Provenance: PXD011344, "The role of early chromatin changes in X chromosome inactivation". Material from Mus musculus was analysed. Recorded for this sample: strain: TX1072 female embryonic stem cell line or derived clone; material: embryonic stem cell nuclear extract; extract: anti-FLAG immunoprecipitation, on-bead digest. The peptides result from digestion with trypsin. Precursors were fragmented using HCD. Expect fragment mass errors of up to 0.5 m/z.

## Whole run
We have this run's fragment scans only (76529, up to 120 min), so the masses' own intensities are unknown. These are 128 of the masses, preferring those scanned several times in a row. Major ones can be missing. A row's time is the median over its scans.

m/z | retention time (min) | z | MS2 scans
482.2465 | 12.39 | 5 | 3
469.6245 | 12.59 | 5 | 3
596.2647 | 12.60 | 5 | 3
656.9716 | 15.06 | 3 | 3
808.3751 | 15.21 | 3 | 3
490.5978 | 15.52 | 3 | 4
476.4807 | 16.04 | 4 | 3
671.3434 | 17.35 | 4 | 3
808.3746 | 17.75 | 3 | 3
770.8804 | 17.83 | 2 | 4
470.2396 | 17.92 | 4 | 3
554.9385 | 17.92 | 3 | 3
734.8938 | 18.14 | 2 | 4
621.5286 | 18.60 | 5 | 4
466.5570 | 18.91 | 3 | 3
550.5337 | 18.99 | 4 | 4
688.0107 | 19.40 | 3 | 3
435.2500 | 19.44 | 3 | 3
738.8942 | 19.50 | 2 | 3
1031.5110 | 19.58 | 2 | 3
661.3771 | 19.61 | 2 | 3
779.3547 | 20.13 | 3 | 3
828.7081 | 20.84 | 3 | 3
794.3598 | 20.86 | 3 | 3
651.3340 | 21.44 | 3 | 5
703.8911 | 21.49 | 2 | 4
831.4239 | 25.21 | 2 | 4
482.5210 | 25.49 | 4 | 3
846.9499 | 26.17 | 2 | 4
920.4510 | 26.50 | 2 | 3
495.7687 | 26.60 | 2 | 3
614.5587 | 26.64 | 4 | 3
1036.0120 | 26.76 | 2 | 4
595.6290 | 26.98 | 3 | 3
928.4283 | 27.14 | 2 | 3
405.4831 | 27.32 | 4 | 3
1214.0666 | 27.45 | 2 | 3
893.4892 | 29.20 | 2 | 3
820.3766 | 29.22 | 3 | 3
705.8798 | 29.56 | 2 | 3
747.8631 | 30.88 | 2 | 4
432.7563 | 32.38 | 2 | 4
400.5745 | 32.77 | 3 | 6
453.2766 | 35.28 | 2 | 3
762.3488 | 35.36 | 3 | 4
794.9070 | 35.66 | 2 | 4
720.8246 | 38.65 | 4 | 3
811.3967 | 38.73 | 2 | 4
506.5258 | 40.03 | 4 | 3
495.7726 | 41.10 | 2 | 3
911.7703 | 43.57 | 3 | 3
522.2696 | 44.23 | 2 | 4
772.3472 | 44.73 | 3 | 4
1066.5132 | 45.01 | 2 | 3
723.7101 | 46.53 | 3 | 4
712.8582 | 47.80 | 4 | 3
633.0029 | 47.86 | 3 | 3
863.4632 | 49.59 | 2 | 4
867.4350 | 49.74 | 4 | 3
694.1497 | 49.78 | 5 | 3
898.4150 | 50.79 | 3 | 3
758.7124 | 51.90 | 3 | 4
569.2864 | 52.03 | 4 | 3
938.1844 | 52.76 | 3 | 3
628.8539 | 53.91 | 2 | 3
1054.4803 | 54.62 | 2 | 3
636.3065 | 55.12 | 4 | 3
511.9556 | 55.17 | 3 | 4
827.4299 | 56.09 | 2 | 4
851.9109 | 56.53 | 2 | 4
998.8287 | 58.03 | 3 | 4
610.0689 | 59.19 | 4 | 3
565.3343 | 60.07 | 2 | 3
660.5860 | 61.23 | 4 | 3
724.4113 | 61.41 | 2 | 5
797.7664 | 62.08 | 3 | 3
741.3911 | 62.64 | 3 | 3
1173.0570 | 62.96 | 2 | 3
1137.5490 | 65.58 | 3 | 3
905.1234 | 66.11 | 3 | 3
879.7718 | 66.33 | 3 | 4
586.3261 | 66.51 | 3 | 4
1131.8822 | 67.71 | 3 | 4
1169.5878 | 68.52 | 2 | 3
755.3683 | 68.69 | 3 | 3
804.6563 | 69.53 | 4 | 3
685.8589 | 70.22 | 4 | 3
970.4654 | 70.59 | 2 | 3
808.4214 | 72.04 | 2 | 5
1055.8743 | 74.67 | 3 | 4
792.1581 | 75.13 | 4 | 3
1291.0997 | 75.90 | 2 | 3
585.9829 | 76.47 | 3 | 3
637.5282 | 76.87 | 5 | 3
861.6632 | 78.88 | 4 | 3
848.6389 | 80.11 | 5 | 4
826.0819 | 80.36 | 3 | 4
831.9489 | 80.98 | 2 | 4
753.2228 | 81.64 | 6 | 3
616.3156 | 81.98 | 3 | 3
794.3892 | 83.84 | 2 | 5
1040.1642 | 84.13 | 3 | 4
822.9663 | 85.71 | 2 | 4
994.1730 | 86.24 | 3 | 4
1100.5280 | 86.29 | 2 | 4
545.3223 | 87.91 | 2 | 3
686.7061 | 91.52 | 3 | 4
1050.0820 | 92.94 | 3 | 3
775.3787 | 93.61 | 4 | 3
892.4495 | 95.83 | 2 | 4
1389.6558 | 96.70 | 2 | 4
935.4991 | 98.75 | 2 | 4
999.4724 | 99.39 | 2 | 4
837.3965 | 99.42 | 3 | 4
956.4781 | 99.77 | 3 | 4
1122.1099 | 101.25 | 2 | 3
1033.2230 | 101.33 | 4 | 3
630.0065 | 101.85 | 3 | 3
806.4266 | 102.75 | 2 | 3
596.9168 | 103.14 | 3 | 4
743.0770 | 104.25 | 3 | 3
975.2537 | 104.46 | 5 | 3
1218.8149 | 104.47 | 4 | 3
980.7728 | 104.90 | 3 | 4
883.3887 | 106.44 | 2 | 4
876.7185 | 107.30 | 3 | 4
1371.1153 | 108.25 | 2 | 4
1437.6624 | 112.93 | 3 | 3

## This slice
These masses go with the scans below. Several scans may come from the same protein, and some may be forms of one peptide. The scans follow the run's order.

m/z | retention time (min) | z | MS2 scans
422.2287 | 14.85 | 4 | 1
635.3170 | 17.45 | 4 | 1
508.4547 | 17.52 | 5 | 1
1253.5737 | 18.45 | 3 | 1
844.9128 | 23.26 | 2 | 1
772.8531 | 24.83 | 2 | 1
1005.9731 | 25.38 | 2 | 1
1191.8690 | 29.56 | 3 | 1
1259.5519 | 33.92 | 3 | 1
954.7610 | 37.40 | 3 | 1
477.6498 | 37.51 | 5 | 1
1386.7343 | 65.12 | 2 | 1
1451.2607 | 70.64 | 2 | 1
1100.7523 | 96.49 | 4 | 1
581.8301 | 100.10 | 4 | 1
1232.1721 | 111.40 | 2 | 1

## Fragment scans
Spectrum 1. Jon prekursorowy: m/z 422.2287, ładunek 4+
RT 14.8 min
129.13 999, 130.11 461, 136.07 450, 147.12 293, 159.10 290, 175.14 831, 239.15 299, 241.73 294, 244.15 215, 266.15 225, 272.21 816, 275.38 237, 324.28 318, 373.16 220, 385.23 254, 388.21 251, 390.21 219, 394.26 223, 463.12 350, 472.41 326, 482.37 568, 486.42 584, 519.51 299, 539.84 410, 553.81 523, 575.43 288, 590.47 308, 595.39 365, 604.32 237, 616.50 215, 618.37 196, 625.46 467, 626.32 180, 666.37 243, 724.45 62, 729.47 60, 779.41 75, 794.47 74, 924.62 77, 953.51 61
Ranking:
- KHQALQAEIAGHEPR picked at isotope +1, 90%
Protein: Spectrin alpha chain, non-erythrocytic 1 (Sptan1, P16546)
Explained peaks: y(1) = 175.14, b(2) = 266.15, y(2) = 272.21, y(7)²⁺ = 390.21, b(3) = 394.26, y(5) = 595.39, y(6) = 666.37, y(7) = 779.41

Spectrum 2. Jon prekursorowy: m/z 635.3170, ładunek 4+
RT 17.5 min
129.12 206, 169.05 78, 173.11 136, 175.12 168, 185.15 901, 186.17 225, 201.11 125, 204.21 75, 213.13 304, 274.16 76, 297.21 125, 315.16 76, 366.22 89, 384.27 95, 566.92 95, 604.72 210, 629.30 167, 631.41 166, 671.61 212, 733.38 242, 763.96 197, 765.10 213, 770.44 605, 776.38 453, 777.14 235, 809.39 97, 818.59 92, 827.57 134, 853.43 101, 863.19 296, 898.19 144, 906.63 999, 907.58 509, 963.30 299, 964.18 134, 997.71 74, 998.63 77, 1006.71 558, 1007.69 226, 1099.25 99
Ranking:
- LVEGQSISAETAKELEHNSSSHGK, 99%
Protein: Retroelement silencing factor 1 (Resf1, Q5DTW7)
Explained peaks: y(1)-H2O = 129.12, a(2) = 185.15, y(2) = 204.21, b(2) = 213.13, y(17)³⁺ = 604.72, y(19)³⁺ = 671.61, y(21)³⁺ or b(21)³⁺ = 733.38, y(22)³⁺ = 776.38, y(23)³⁺ = 809.39, y(15)-H2O²⁺ = 818.59, y(15)²⁺ = 827.57, y(8) = 853.43, y(16)²⁺ = 863.19, y(17)²⁺ = 906.63, y(18)²⁺ = 963.30, y(19)²⁺ = 1006.71, y(21)²⁺ = 1099.25

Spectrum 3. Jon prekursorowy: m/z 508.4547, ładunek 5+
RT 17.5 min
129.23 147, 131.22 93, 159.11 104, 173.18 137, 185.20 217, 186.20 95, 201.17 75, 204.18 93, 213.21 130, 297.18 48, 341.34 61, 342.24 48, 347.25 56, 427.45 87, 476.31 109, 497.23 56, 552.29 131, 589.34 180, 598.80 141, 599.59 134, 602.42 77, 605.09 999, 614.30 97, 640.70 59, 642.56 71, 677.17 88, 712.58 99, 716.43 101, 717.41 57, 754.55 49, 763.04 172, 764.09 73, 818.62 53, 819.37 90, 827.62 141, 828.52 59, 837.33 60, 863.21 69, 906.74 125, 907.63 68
The same neutral mass as scan 2, in a different charge state and at about the same time. Recurring here: scan 2's b(2), y(2), y(15)²⁺, y(16)²⁺, y(17)²⁺ and y(17)³⁺.
Ranking:
- LVEGQSISAETAKELEHNSSSHGK, 99%
Protein: Retroelement silencing factor 1 (Resf1, Q5DTW7)
Explained peaks: y(1)-H2O = 129.23, a(2) = 185.20, y(2) = 204.18, b(2) = 213.21, y(3) = 341.34, y(8)²⁺ = 427.45, y(5)-H2O = 497.23, y(15)³⁺ = 552.29, y(6) = 602.42, y(17)³⁺ = 605.09, b(6) = 614.30, y(18)³⁺ = 642.56, y(12)²⁺ = 677.17, y(13)²⁺ = 712.58, y(7) = 716.43, y(7) iso1 = 717.41, y(14)²⁺ = 763.04, y(15)-H2O²⁺ = 818.62, y(15)²⁺ = 827.62, y(16)²⁺ = 863.21, y(17)²⁺ = 906.74

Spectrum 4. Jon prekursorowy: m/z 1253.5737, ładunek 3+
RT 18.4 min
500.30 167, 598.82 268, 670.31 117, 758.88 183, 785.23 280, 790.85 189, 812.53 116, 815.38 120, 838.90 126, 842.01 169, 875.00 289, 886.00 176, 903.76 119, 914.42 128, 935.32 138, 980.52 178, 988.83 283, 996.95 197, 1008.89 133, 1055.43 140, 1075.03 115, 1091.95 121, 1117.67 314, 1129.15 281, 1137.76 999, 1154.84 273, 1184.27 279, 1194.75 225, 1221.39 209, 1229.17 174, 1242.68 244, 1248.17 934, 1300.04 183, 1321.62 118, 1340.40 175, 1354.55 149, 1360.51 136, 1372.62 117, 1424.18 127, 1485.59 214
Ranking:
- GKQADVADQQTTELPAENGETENQSPASEEEKEAK, 90%
Protein: Non-histone chromosomal protein HMG-14 (Hmgn1, P18608)
Explained peaks: b(5) = 500.30, b(7) = 670.31, y(21)³⁺ = 758.88, b(8) = 785.23, y(15)²⁺ = 838.90, y(18)²⁺ = 988.83, y(10) = 1117.67, y(21)²⁺ = 1137.76, y(24)-H2O²⁺ = 1300.04, b(25)²⁺ = 1321.62, b(13)-H2O = 1354.55, b(13) = 1372.62, b(14) = 1485.59

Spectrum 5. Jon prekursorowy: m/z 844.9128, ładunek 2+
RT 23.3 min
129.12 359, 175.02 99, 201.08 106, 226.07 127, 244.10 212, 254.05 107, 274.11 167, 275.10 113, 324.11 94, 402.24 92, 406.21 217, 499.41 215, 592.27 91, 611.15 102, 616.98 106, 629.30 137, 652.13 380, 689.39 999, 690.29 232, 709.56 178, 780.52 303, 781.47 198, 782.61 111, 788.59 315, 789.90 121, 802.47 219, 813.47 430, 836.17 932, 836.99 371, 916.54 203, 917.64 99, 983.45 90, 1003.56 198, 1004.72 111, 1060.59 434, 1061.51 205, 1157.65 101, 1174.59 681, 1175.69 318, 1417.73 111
Ranking:
- (ac)-ASADKNGSNLPSVSGSR, 99%
Protein: Inactive rhomboid protein 2 (Rhbdf2, Q80WQ6)
Explained peaks: y(1) = 175.02, b(2) = 201.08, a(3) or y(2)-H2O = 244.10, b(3)-H2O = 254.05, y(4) = 406.21, y(6) = 592.27, b(6) = 629.30, y(13)²⁺ = 652.13, y(7) = 689.39, y(7) iso1 = 690.29, y(14)²⁺ = 709.56, y(16)²⁺ = 788.59, y(8) = 802.47, p-H2O²⁺ = 836.17, y(9) = 916.54, y(9) iso1 = 917.64, b(10)-NH3 = 983.45, y(10) = 1003.56, y(10) iso1 = 1004.72, y(11) = 1060.59, y(11) iso1 = 1061.51, y(12)-NH3 = 1157.65, y(12) = 1174.59, y(12) iso1 = 1175.69, y(14) = 1417.73

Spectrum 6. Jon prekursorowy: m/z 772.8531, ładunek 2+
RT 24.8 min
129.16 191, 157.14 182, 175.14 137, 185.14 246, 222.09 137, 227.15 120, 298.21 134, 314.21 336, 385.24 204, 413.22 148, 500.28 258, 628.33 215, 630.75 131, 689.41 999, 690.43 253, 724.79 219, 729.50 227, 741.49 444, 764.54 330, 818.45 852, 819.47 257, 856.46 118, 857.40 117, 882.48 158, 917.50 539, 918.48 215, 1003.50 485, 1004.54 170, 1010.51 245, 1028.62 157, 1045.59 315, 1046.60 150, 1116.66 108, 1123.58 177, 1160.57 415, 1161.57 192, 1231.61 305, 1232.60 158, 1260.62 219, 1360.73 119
Ranking:
- SPEADQVEPACGVSR, 99%
Protein: Protein FAM110B (Fam110b, Q8C739)
Explained peaks: a(2) or y(1)-H2O = 157.14, y(1) = 175.14, b(2) = 185.14, b(3) = 314.21, b(4) = 385.24, b(5) = 500.28, b(6) = 628.33, y(7) = 689.41, y(7) iso1 = 690.43, y(14)²⁺ = 729.50, y(8) = 818.45, y(8) iso1 = 819.47, b(8) = 856.46, y(9) = 917.50, y(9) iso1 = 918.48, y(10)-NH3 = 1028.62, y(10) = 1045.59, y(10) iso1 = 1046.60, y(11) = 1160.57, y(11) iso1 = 1161.57, y(12) = 1231.61, y(12) iso1 = 1232.60, y(13) = 1360.73

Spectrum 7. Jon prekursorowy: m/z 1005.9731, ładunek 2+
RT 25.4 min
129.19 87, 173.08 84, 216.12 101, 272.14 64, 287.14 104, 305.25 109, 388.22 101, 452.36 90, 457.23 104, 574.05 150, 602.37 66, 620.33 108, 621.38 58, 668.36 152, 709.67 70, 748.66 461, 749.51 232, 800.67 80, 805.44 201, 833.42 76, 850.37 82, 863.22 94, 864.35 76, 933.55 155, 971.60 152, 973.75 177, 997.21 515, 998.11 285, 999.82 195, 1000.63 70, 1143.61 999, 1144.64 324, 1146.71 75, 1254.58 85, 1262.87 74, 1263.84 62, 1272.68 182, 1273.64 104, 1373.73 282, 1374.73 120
Ranking:
- TANTSYTEPIQHSEFSAK, 99%
Protein: Retroelement silencing factor 1 (Resf1, Q5DTW7)
Explained peaks: y(1)-H2O = 129.19, b(2) = 173.08, b(3) = 287.14, y(3) = 305.25, b(4) = 388.22, y(4) = 452.36, b(5)-H2O = 457.23, b(6)-H2O = 620.33, y(6) = 668.36, y(7) = 805.44, b(8)-H2O = 850.37, y(15)²⁺ = 863.22, y(8) = 933.55, p-H2O²⁺ = 997.21, y(10) = 1143.61, y(10) iso1 = 1144.64, y(11)-H2O = 1254.58, y(11) = 1272.68, y(11) iso1 = 1273.64, y(12) = 1373.73, y(12) iso1 = 1374.73

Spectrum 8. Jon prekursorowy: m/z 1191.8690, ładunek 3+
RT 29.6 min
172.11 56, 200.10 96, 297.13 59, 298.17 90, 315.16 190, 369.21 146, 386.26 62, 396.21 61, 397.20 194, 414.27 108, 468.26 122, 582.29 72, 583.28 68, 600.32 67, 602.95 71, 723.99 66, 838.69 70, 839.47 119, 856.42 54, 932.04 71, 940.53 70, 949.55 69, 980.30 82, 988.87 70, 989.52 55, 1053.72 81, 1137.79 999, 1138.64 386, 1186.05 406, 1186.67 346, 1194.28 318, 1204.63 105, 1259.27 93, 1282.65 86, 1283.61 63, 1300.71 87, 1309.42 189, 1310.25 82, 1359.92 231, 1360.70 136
Against scan 4, this peptide measures about 185.11 Da lighter. The peaks in common include scan 4's y(18)²⁺ and y(21)²⁺. Shifted by that mass: scan 4's b(5) to 315.16 (b(3) here), b(8) to 600.32 (b(6) here), b(14) to 1300.71 (b(12) here).
Ranking:
- QADVADQQTTELPAENGETENQSPASEEEKEAK, 90%
Protein: Non-histone chromosomal protein HMG-14 (Hmgn1, P18608)
Explained peaks: a(2) = 172.11, b(2) = 200.10, b(3)-H2O = 297.13, b(3)-NH3 = 298.17, b(3) = 315.16, a(4) = 386.26, b(4)-H2O = 396.21, b(4)-NH3 = 397.20, b(4) = 414.27, b(5)-NH3 = 468.26, b(6)-H2O = 582.29, b(6) = 600.32, y(13)²⁺ = 723.99, b(8) = 856.42, y(17)²⁺ = 932.04, y(18)-H2O²⁺ or y(18)-NH3²⁺ = 980.30, y(18)²⁺ = 988.87, y(19)²⁺ = 1053.72, y(21)²⁺ = 1137.79, y(22)²⁺ = 1194.28, y(11) = 1204.63, b(12)-H2O = 1282.65, b(12) = 1300.71, y(24)²⁺ = 1309.42, y(25)²⁺ = 1359.92

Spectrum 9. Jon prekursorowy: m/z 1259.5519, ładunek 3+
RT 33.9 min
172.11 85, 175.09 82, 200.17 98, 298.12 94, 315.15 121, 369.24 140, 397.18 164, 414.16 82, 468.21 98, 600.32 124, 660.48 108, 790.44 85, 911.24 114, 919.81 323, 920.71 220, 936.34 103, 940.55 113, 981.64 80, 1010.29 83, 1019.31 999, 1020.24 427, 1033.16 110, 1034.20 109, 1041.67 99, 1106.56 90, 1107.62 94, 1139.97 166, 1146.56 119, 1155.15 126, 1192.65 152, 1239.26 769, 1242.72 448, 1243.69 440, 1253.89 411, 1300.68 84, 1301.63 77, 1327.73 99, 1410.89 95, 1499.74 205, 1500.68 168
Compared with scan 8, this peptide measures about 203.05 Da heavier. Shared peaks include that scan's b(2), b(3), b(4), b(6) and b(12). Moved by the same mass, divided by the ion's charge: that scan's y(17)²⁺ to 1033.16 (y(19)²⁺ here), y(21)²⁺ to 1239.26 (y(23)²⁺ here), y(24)²⁺ to 1410.89 (y(26)²⁺ here).
Ranking:
- QADVADQQTTELPAEN(deam)GETENQSPASEEEKEAKSD, 60%
- QADVADQQTTELPAENGETEN(deam)QSPASEEEKEAKSD, 15%
- QADVADQQTTELPAENGETENQ(deam)SPASEEEKEAKSD, 10%
The fragments leave the site open.
Protein: Non-histone chromosomal protein HMG-14 (Hmgn1, P18608)
Explained peaks (top candidate): a(2) = 172.11, y(3)²⁺ = 175.09, b(2) = 200.17, b(3)-NH3 = 298.12, b(3) = 315.15, b(4)-NH3 = 397.18, b(4) = 414.16, b(5)-NH3 or y(8)²⁺ = 468.21, b(6) = 600.32, y(19)²⁺ = 1033.16, y(21)²⁺ or y(32)³⁺ = 1155.15, y(23)²⁺ = 1239.26, p-H2O³⁺ = 1253.89, b(12) = 1300.68, y(26)²⁺ = 1410.89

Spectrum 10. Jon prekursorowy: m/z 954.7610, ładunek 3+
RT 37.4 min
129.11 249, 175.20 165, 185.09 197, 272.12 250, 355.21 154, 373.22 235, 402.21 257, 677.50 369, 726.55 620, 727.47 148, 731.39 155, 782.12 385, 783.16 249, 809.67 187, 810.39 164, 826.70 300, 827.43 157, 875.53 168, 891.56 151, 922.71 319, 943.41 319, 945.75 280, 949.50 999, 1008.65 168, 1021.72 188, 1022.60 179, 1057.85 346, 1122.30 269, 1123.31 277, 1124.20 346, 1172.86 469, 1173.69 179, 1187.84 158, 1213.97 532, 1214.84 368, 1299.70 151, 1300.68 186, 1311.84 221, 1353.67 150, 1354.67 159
Ranking:
- STTTQTEADESFLPQGAQSKEGS(ph)PASK, 80%
- STTTQTEADESFLPQGAQS(ph)KEGSPASK, 10%
The fragments leave the site open.
Protein: Protein FAM83D (Fam83d, Q9D7I8)
Explained peaks (top candidate): y(1)-H2O = 129.11, b(3)-H2O = 272.12, b(4)-H2O = 373.22, y(4) = 402.21, y(14)-H3PO4²⁺ or y(13)²⁺ = 677.50, y(14)²⁺ = 726.55, b(7)-H2O = 731.39, y(22)³⁺ = 782.12, y(20)-H3PO4²⁺ = 1008.65, y(19)²⁺ = 1021.72, y(20)²⁺ = 1057.85, y(21)²⁺ = 1122.30, y(22)²⁺ = 1172.86, y(23)-H3PO4²⁺ = 1187.84, y(14)-H3PO4 = 1353.67, y(13) = 1354.67

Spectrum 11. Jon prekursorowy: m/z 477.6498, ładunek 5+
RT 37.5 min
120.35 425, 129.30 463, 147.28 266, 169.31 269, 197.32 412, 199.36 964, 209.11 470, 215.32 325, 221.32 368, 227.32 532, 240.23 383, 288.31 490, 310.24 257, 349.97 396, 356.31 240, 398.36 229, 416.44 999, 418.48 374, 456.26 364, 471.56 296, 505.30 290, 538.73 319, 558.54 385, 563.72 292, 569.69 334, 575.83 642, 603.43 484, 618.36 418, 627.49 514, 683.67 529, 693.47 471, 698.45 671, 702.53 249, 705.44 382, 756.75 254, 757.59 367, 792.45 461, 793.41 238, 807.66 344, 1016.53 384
Ranking:
- LLEQSAETFLHVSHSSSDIRK, 99%
Protein: Protein FAM110B (Fam110b, Q8C739)
Explained peaks: y(1) = 147.28, b(2) = 227.32, b(3) = 356.31, y(3)-H2O = 398.36, y(3) = 416.44, y(11)³⁺ = 418.48, y(12)³⁺ = 456.26, y(13)³⁺ = 505.30, y(14)³⁺ = 538.73, y(10)²⁺ = 558.54, y(5) = 618.36, y(12)²⁺ = 683.67, y(6) = 705.44, y(13)²⁺ = 756.75, y(7) = 792.45, y(7) iso1 = 793.41, y(14)²⁺ = 807.66, y(9) = 1016.53

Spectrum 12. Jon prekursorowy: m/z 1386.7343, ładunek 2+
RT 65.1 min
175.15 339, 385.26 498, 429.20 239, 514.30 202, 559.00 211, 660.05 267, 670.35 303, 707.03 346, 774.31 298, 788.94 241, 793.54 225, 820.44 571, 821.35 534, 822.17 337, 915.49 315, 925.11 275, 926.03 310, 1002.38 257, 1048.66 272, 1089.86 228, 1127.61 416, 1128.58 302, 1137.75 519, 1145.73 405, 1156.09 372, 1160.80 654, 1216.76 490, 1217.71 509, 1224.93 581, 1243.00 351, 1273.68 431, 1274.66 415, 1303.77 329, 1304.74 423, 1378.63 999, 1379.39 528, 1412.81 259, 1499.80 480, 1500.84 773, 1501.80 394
Ranking:
- PTETLQTGSMVKPVSPAGTFTSAVPLR, 90%
Protein: Protein FAM110B (Fam110b, Q8C739)
Explained peaks: y(1) = 175.15, y(3) = 385.26, b(4) = 429.20, a(5) = 514.30, b(6) = 670.35, b(9) = 915.49, y(10) = 1048.66, b(11)-H2O = 1127.61, b(11)-H2O iso1 = 1128.58, b(11) = 1145.73, y(12) = 1216.76, b(12) = 1273.68, b(12) iso1 = 1274.66, y(13) = 1303.77, y(15) = 1499.80

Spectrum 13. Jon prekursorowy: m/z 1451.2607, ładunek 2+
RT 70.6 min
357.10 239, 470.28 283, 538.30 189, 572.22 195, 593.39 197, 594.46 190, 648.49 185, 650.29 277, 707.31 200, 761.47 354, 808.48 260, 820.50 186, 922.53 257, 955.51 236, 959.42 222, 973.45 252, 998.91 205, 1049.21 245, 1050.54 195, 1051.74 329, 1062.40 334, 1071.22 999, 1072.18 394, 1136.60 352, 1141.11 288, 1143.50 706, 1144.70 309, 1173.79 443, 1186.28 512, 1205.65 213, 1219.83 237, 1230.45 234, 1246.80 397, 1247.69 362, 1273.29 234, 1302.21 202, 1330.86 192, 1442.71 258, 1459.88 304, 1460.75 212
Ranking:
- DLQLSGFPVAGNLQSQPVKNGTGPSVYK, 90%
Protein: Vasculin (Gpbp1, Q6NXH3)
Explained peaks: b(3) = 357.10, b(4) = 470.28, y(5) = 593.39, y(6) = 650.29, b(7) = 761.47, y(8) = 808.48, y(9) = 922.53, y(10) = 1050.54, y(21)²⁺ = 1071.22, y(12) = 1246.80, y(12) iso1 = 1247.69, y(25)²⁺ = 1273.29

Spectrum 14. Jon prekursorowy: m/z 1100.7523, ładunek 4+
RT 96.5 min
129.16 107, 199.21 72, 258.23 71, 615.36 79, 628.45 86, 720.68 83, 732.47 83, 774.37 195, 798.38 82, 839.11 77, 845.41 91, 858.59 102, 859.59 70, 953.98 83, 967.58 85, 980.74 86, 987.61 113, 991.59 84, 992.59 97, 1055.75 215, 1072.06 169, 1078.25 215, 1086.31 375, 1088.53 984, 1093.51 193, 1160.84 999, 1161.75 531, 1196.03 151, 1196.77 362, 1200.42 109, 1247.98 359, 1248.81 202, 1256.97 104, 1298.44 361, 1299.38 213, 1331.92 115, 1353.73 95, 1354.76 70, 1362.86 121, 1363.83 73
Ranking:
- LLKEMGWQEDSENDETCAPLTEDEMREFQ(deam)VISEQLQK, 25%
- LLKEMGWQ(deam)EDSENDETCAPLTEDEMREFQVISEQLQK, 25%
- LLKEMGWQEDSEN(deam)DETCAPLTEDEMREFQVISEQLQK, 15%
- LLKEMGWQEDSENDETCAPLTEDEMREFQVISEQLQ(deam)K, 5%
The fragments leave the site open.
Protein: Vasculin (Gpbp1, Q6NXH3), if the peptide is right
Explained peaks (top candidate): y(1)-H2O = 129.16, a(2) = 199.21, y(2)-NH3 = 258.23, b(5) = 615.36, y(5)-NH3 = 628.45, y(6) = 732.47, y(19)³⁺ = 774.37, y(20)³⁺ = 798.38, y(7) = 845.41, b(7) = 858.59, b(7) iso1 = 859.59, b(19)²⁺ = 1088.53, y(19)²⁺ = 1160.84, b(21)²⁺ = 1196.03, y(20)²⁺ = 1196.77, y(21)²⁺ = 1247.98, y(22)²⁺ = 1298.44

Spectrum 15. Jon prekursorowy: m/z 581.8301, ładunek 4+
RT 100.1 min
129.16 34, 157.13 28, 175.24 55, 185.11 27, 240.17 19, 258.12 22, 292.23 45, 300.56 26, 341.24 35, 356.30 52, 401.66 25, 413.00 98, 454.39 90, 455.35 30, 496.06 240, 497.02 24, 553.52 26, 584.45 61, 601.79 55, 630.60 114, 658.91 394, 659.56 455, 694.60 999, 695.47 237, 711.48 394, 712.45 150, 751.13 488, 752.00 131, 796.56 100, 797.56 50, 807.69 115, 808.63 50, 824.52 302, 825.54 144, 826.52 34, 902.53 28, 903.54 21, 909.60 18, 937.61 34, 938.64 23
Ranking:
- RLALEQLLAGGPDAWAAFLRR, 99%
Protein: Protein FAM83D (Fam83d, Q9D7I8)
Explained peaks: a(1) = 129.16, y(1)-H2O = 157.13, y(1) = 175.24, b(5)²⁺ = 292.23, b(3) = 341.24, b(6)²⁺ = 356.30, b(7)²⁺ = 413.00, b(4) = 454.39, b(4) iso1 = 455.35, y(8)²⁺ or b(9)-H2O²⁺ = 496.06, y(11)²⁺ = 630.60, y(12)²⁺ = 658.91, y(13)²⁺ = 694.60, b(6) = 711.48, b(6) iso1 = 712.45, y(14)²⁺ = 751.13, b(15)²⁺ or a(7) = 796.56, y(15)²⁺ = 807.69, b(7) = 824.52, b(7) iso1 = 825.54, y(7)-NH3 = 902.53, b(8) = 937.61, b(8) iso1 = 938.64

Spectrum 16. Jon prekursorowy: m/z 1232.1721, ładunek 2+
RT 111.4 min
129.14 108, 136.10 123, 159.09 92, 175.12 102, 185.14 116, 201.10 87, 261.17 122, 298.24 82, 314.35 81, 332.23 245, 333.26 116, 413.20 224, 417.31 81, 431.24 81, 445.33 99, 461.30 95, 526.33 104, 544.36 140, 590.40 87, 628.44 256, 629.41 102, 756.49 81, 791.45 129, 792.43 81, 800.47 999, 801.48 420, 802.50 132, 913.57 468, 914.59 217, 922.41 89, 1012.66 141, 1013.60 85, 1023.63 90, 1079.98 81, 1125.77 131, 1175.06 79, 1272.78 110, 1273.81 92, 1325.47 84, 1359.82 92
Ranking: none found

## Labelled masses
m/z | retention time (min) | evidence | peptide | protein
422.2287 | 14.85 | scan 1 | KHQALQAEIAGHEPR picked at isotope +1 | Sptan1
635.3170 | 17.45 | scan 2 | LVEGQSISAETAKELEHNSSSHGK | Resf1
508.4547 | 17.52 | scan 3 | LVEGQSISAETAKELEHNSSSHGK | Resf1
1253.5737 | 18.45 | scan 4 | GKQADVADQQTTELPAENGETENQSPASEEEKEAK | Hmgn1
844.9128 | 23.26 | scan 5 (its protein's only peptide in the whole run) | (ac)-ASADKNGSNLPSVSGSR | Rhbdf2 (rests on one peptide)
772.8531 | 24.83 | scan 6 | SPEADQVEPACGVSR | Fam110b
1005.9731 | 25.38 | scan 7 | TANTSYTEPIQHSEFSAK | Resf1
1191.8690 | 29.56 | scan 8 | QADVADQQTTELPAENGETENQSPASEEEKEAK | Hmgn1
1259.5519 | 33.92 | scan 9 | QADVADQQTTELPAEN(deam)GETENQSPASEEEKEAKSD (site uncertain) | Hmgn1
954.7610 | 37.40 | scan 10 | STTTQTEADESFLPQGAQSKEGS(ph)PASK (site uncertain) | Fam83d
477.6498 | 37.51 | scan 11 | LLEQSAETFLHVSHSSSDIRK | Fam110b
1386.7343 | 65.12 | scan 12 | PTETLQTGSMVKPVSPAGTFTSAVPLR | Fam110b
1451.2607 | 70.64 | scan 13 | DLQLSGFPVAGNLQSQPVKNGTGPSVYK | Gpbp1
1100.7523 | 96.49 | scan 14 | LLKEMGWQEDSENDETCAPLTEDEMREFQ(deam)VISEQLQK (only a guess) | Gpbp1, if the peptide is right
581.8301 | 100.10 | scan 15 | RLALEQLLAGGPDAWAAFLRR | Fam83d
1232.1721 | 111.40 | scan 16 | unknown | -

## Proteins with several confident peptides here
- Scans 2, 3 and 7: 2 peptides of Retroelement silencing factor 1 (Resf1, Q5DTW7). These scans cover residues 423-440 and 1281-1304 of its 1521 residues.
- Scans 4, 8 and 9: 3 peptides of Non-histone chromosomal protein HMG-14 (Hmgn1, P18608). These scans cover residues 60-96 of its 96 residues.
- Scans 6, 11 and 12: 3 peptides of Protein FAM110B (Fam110b, Q8C739). These scans cover residues 2-28, 184-204 and 234-248 of its 366 residues.
- Scans 10 and 15: 2 peptides of Protein FAM83D (Fam83d, Q9D7I8). These scans cover residues 33-53 and 436-462 of its 585 residues.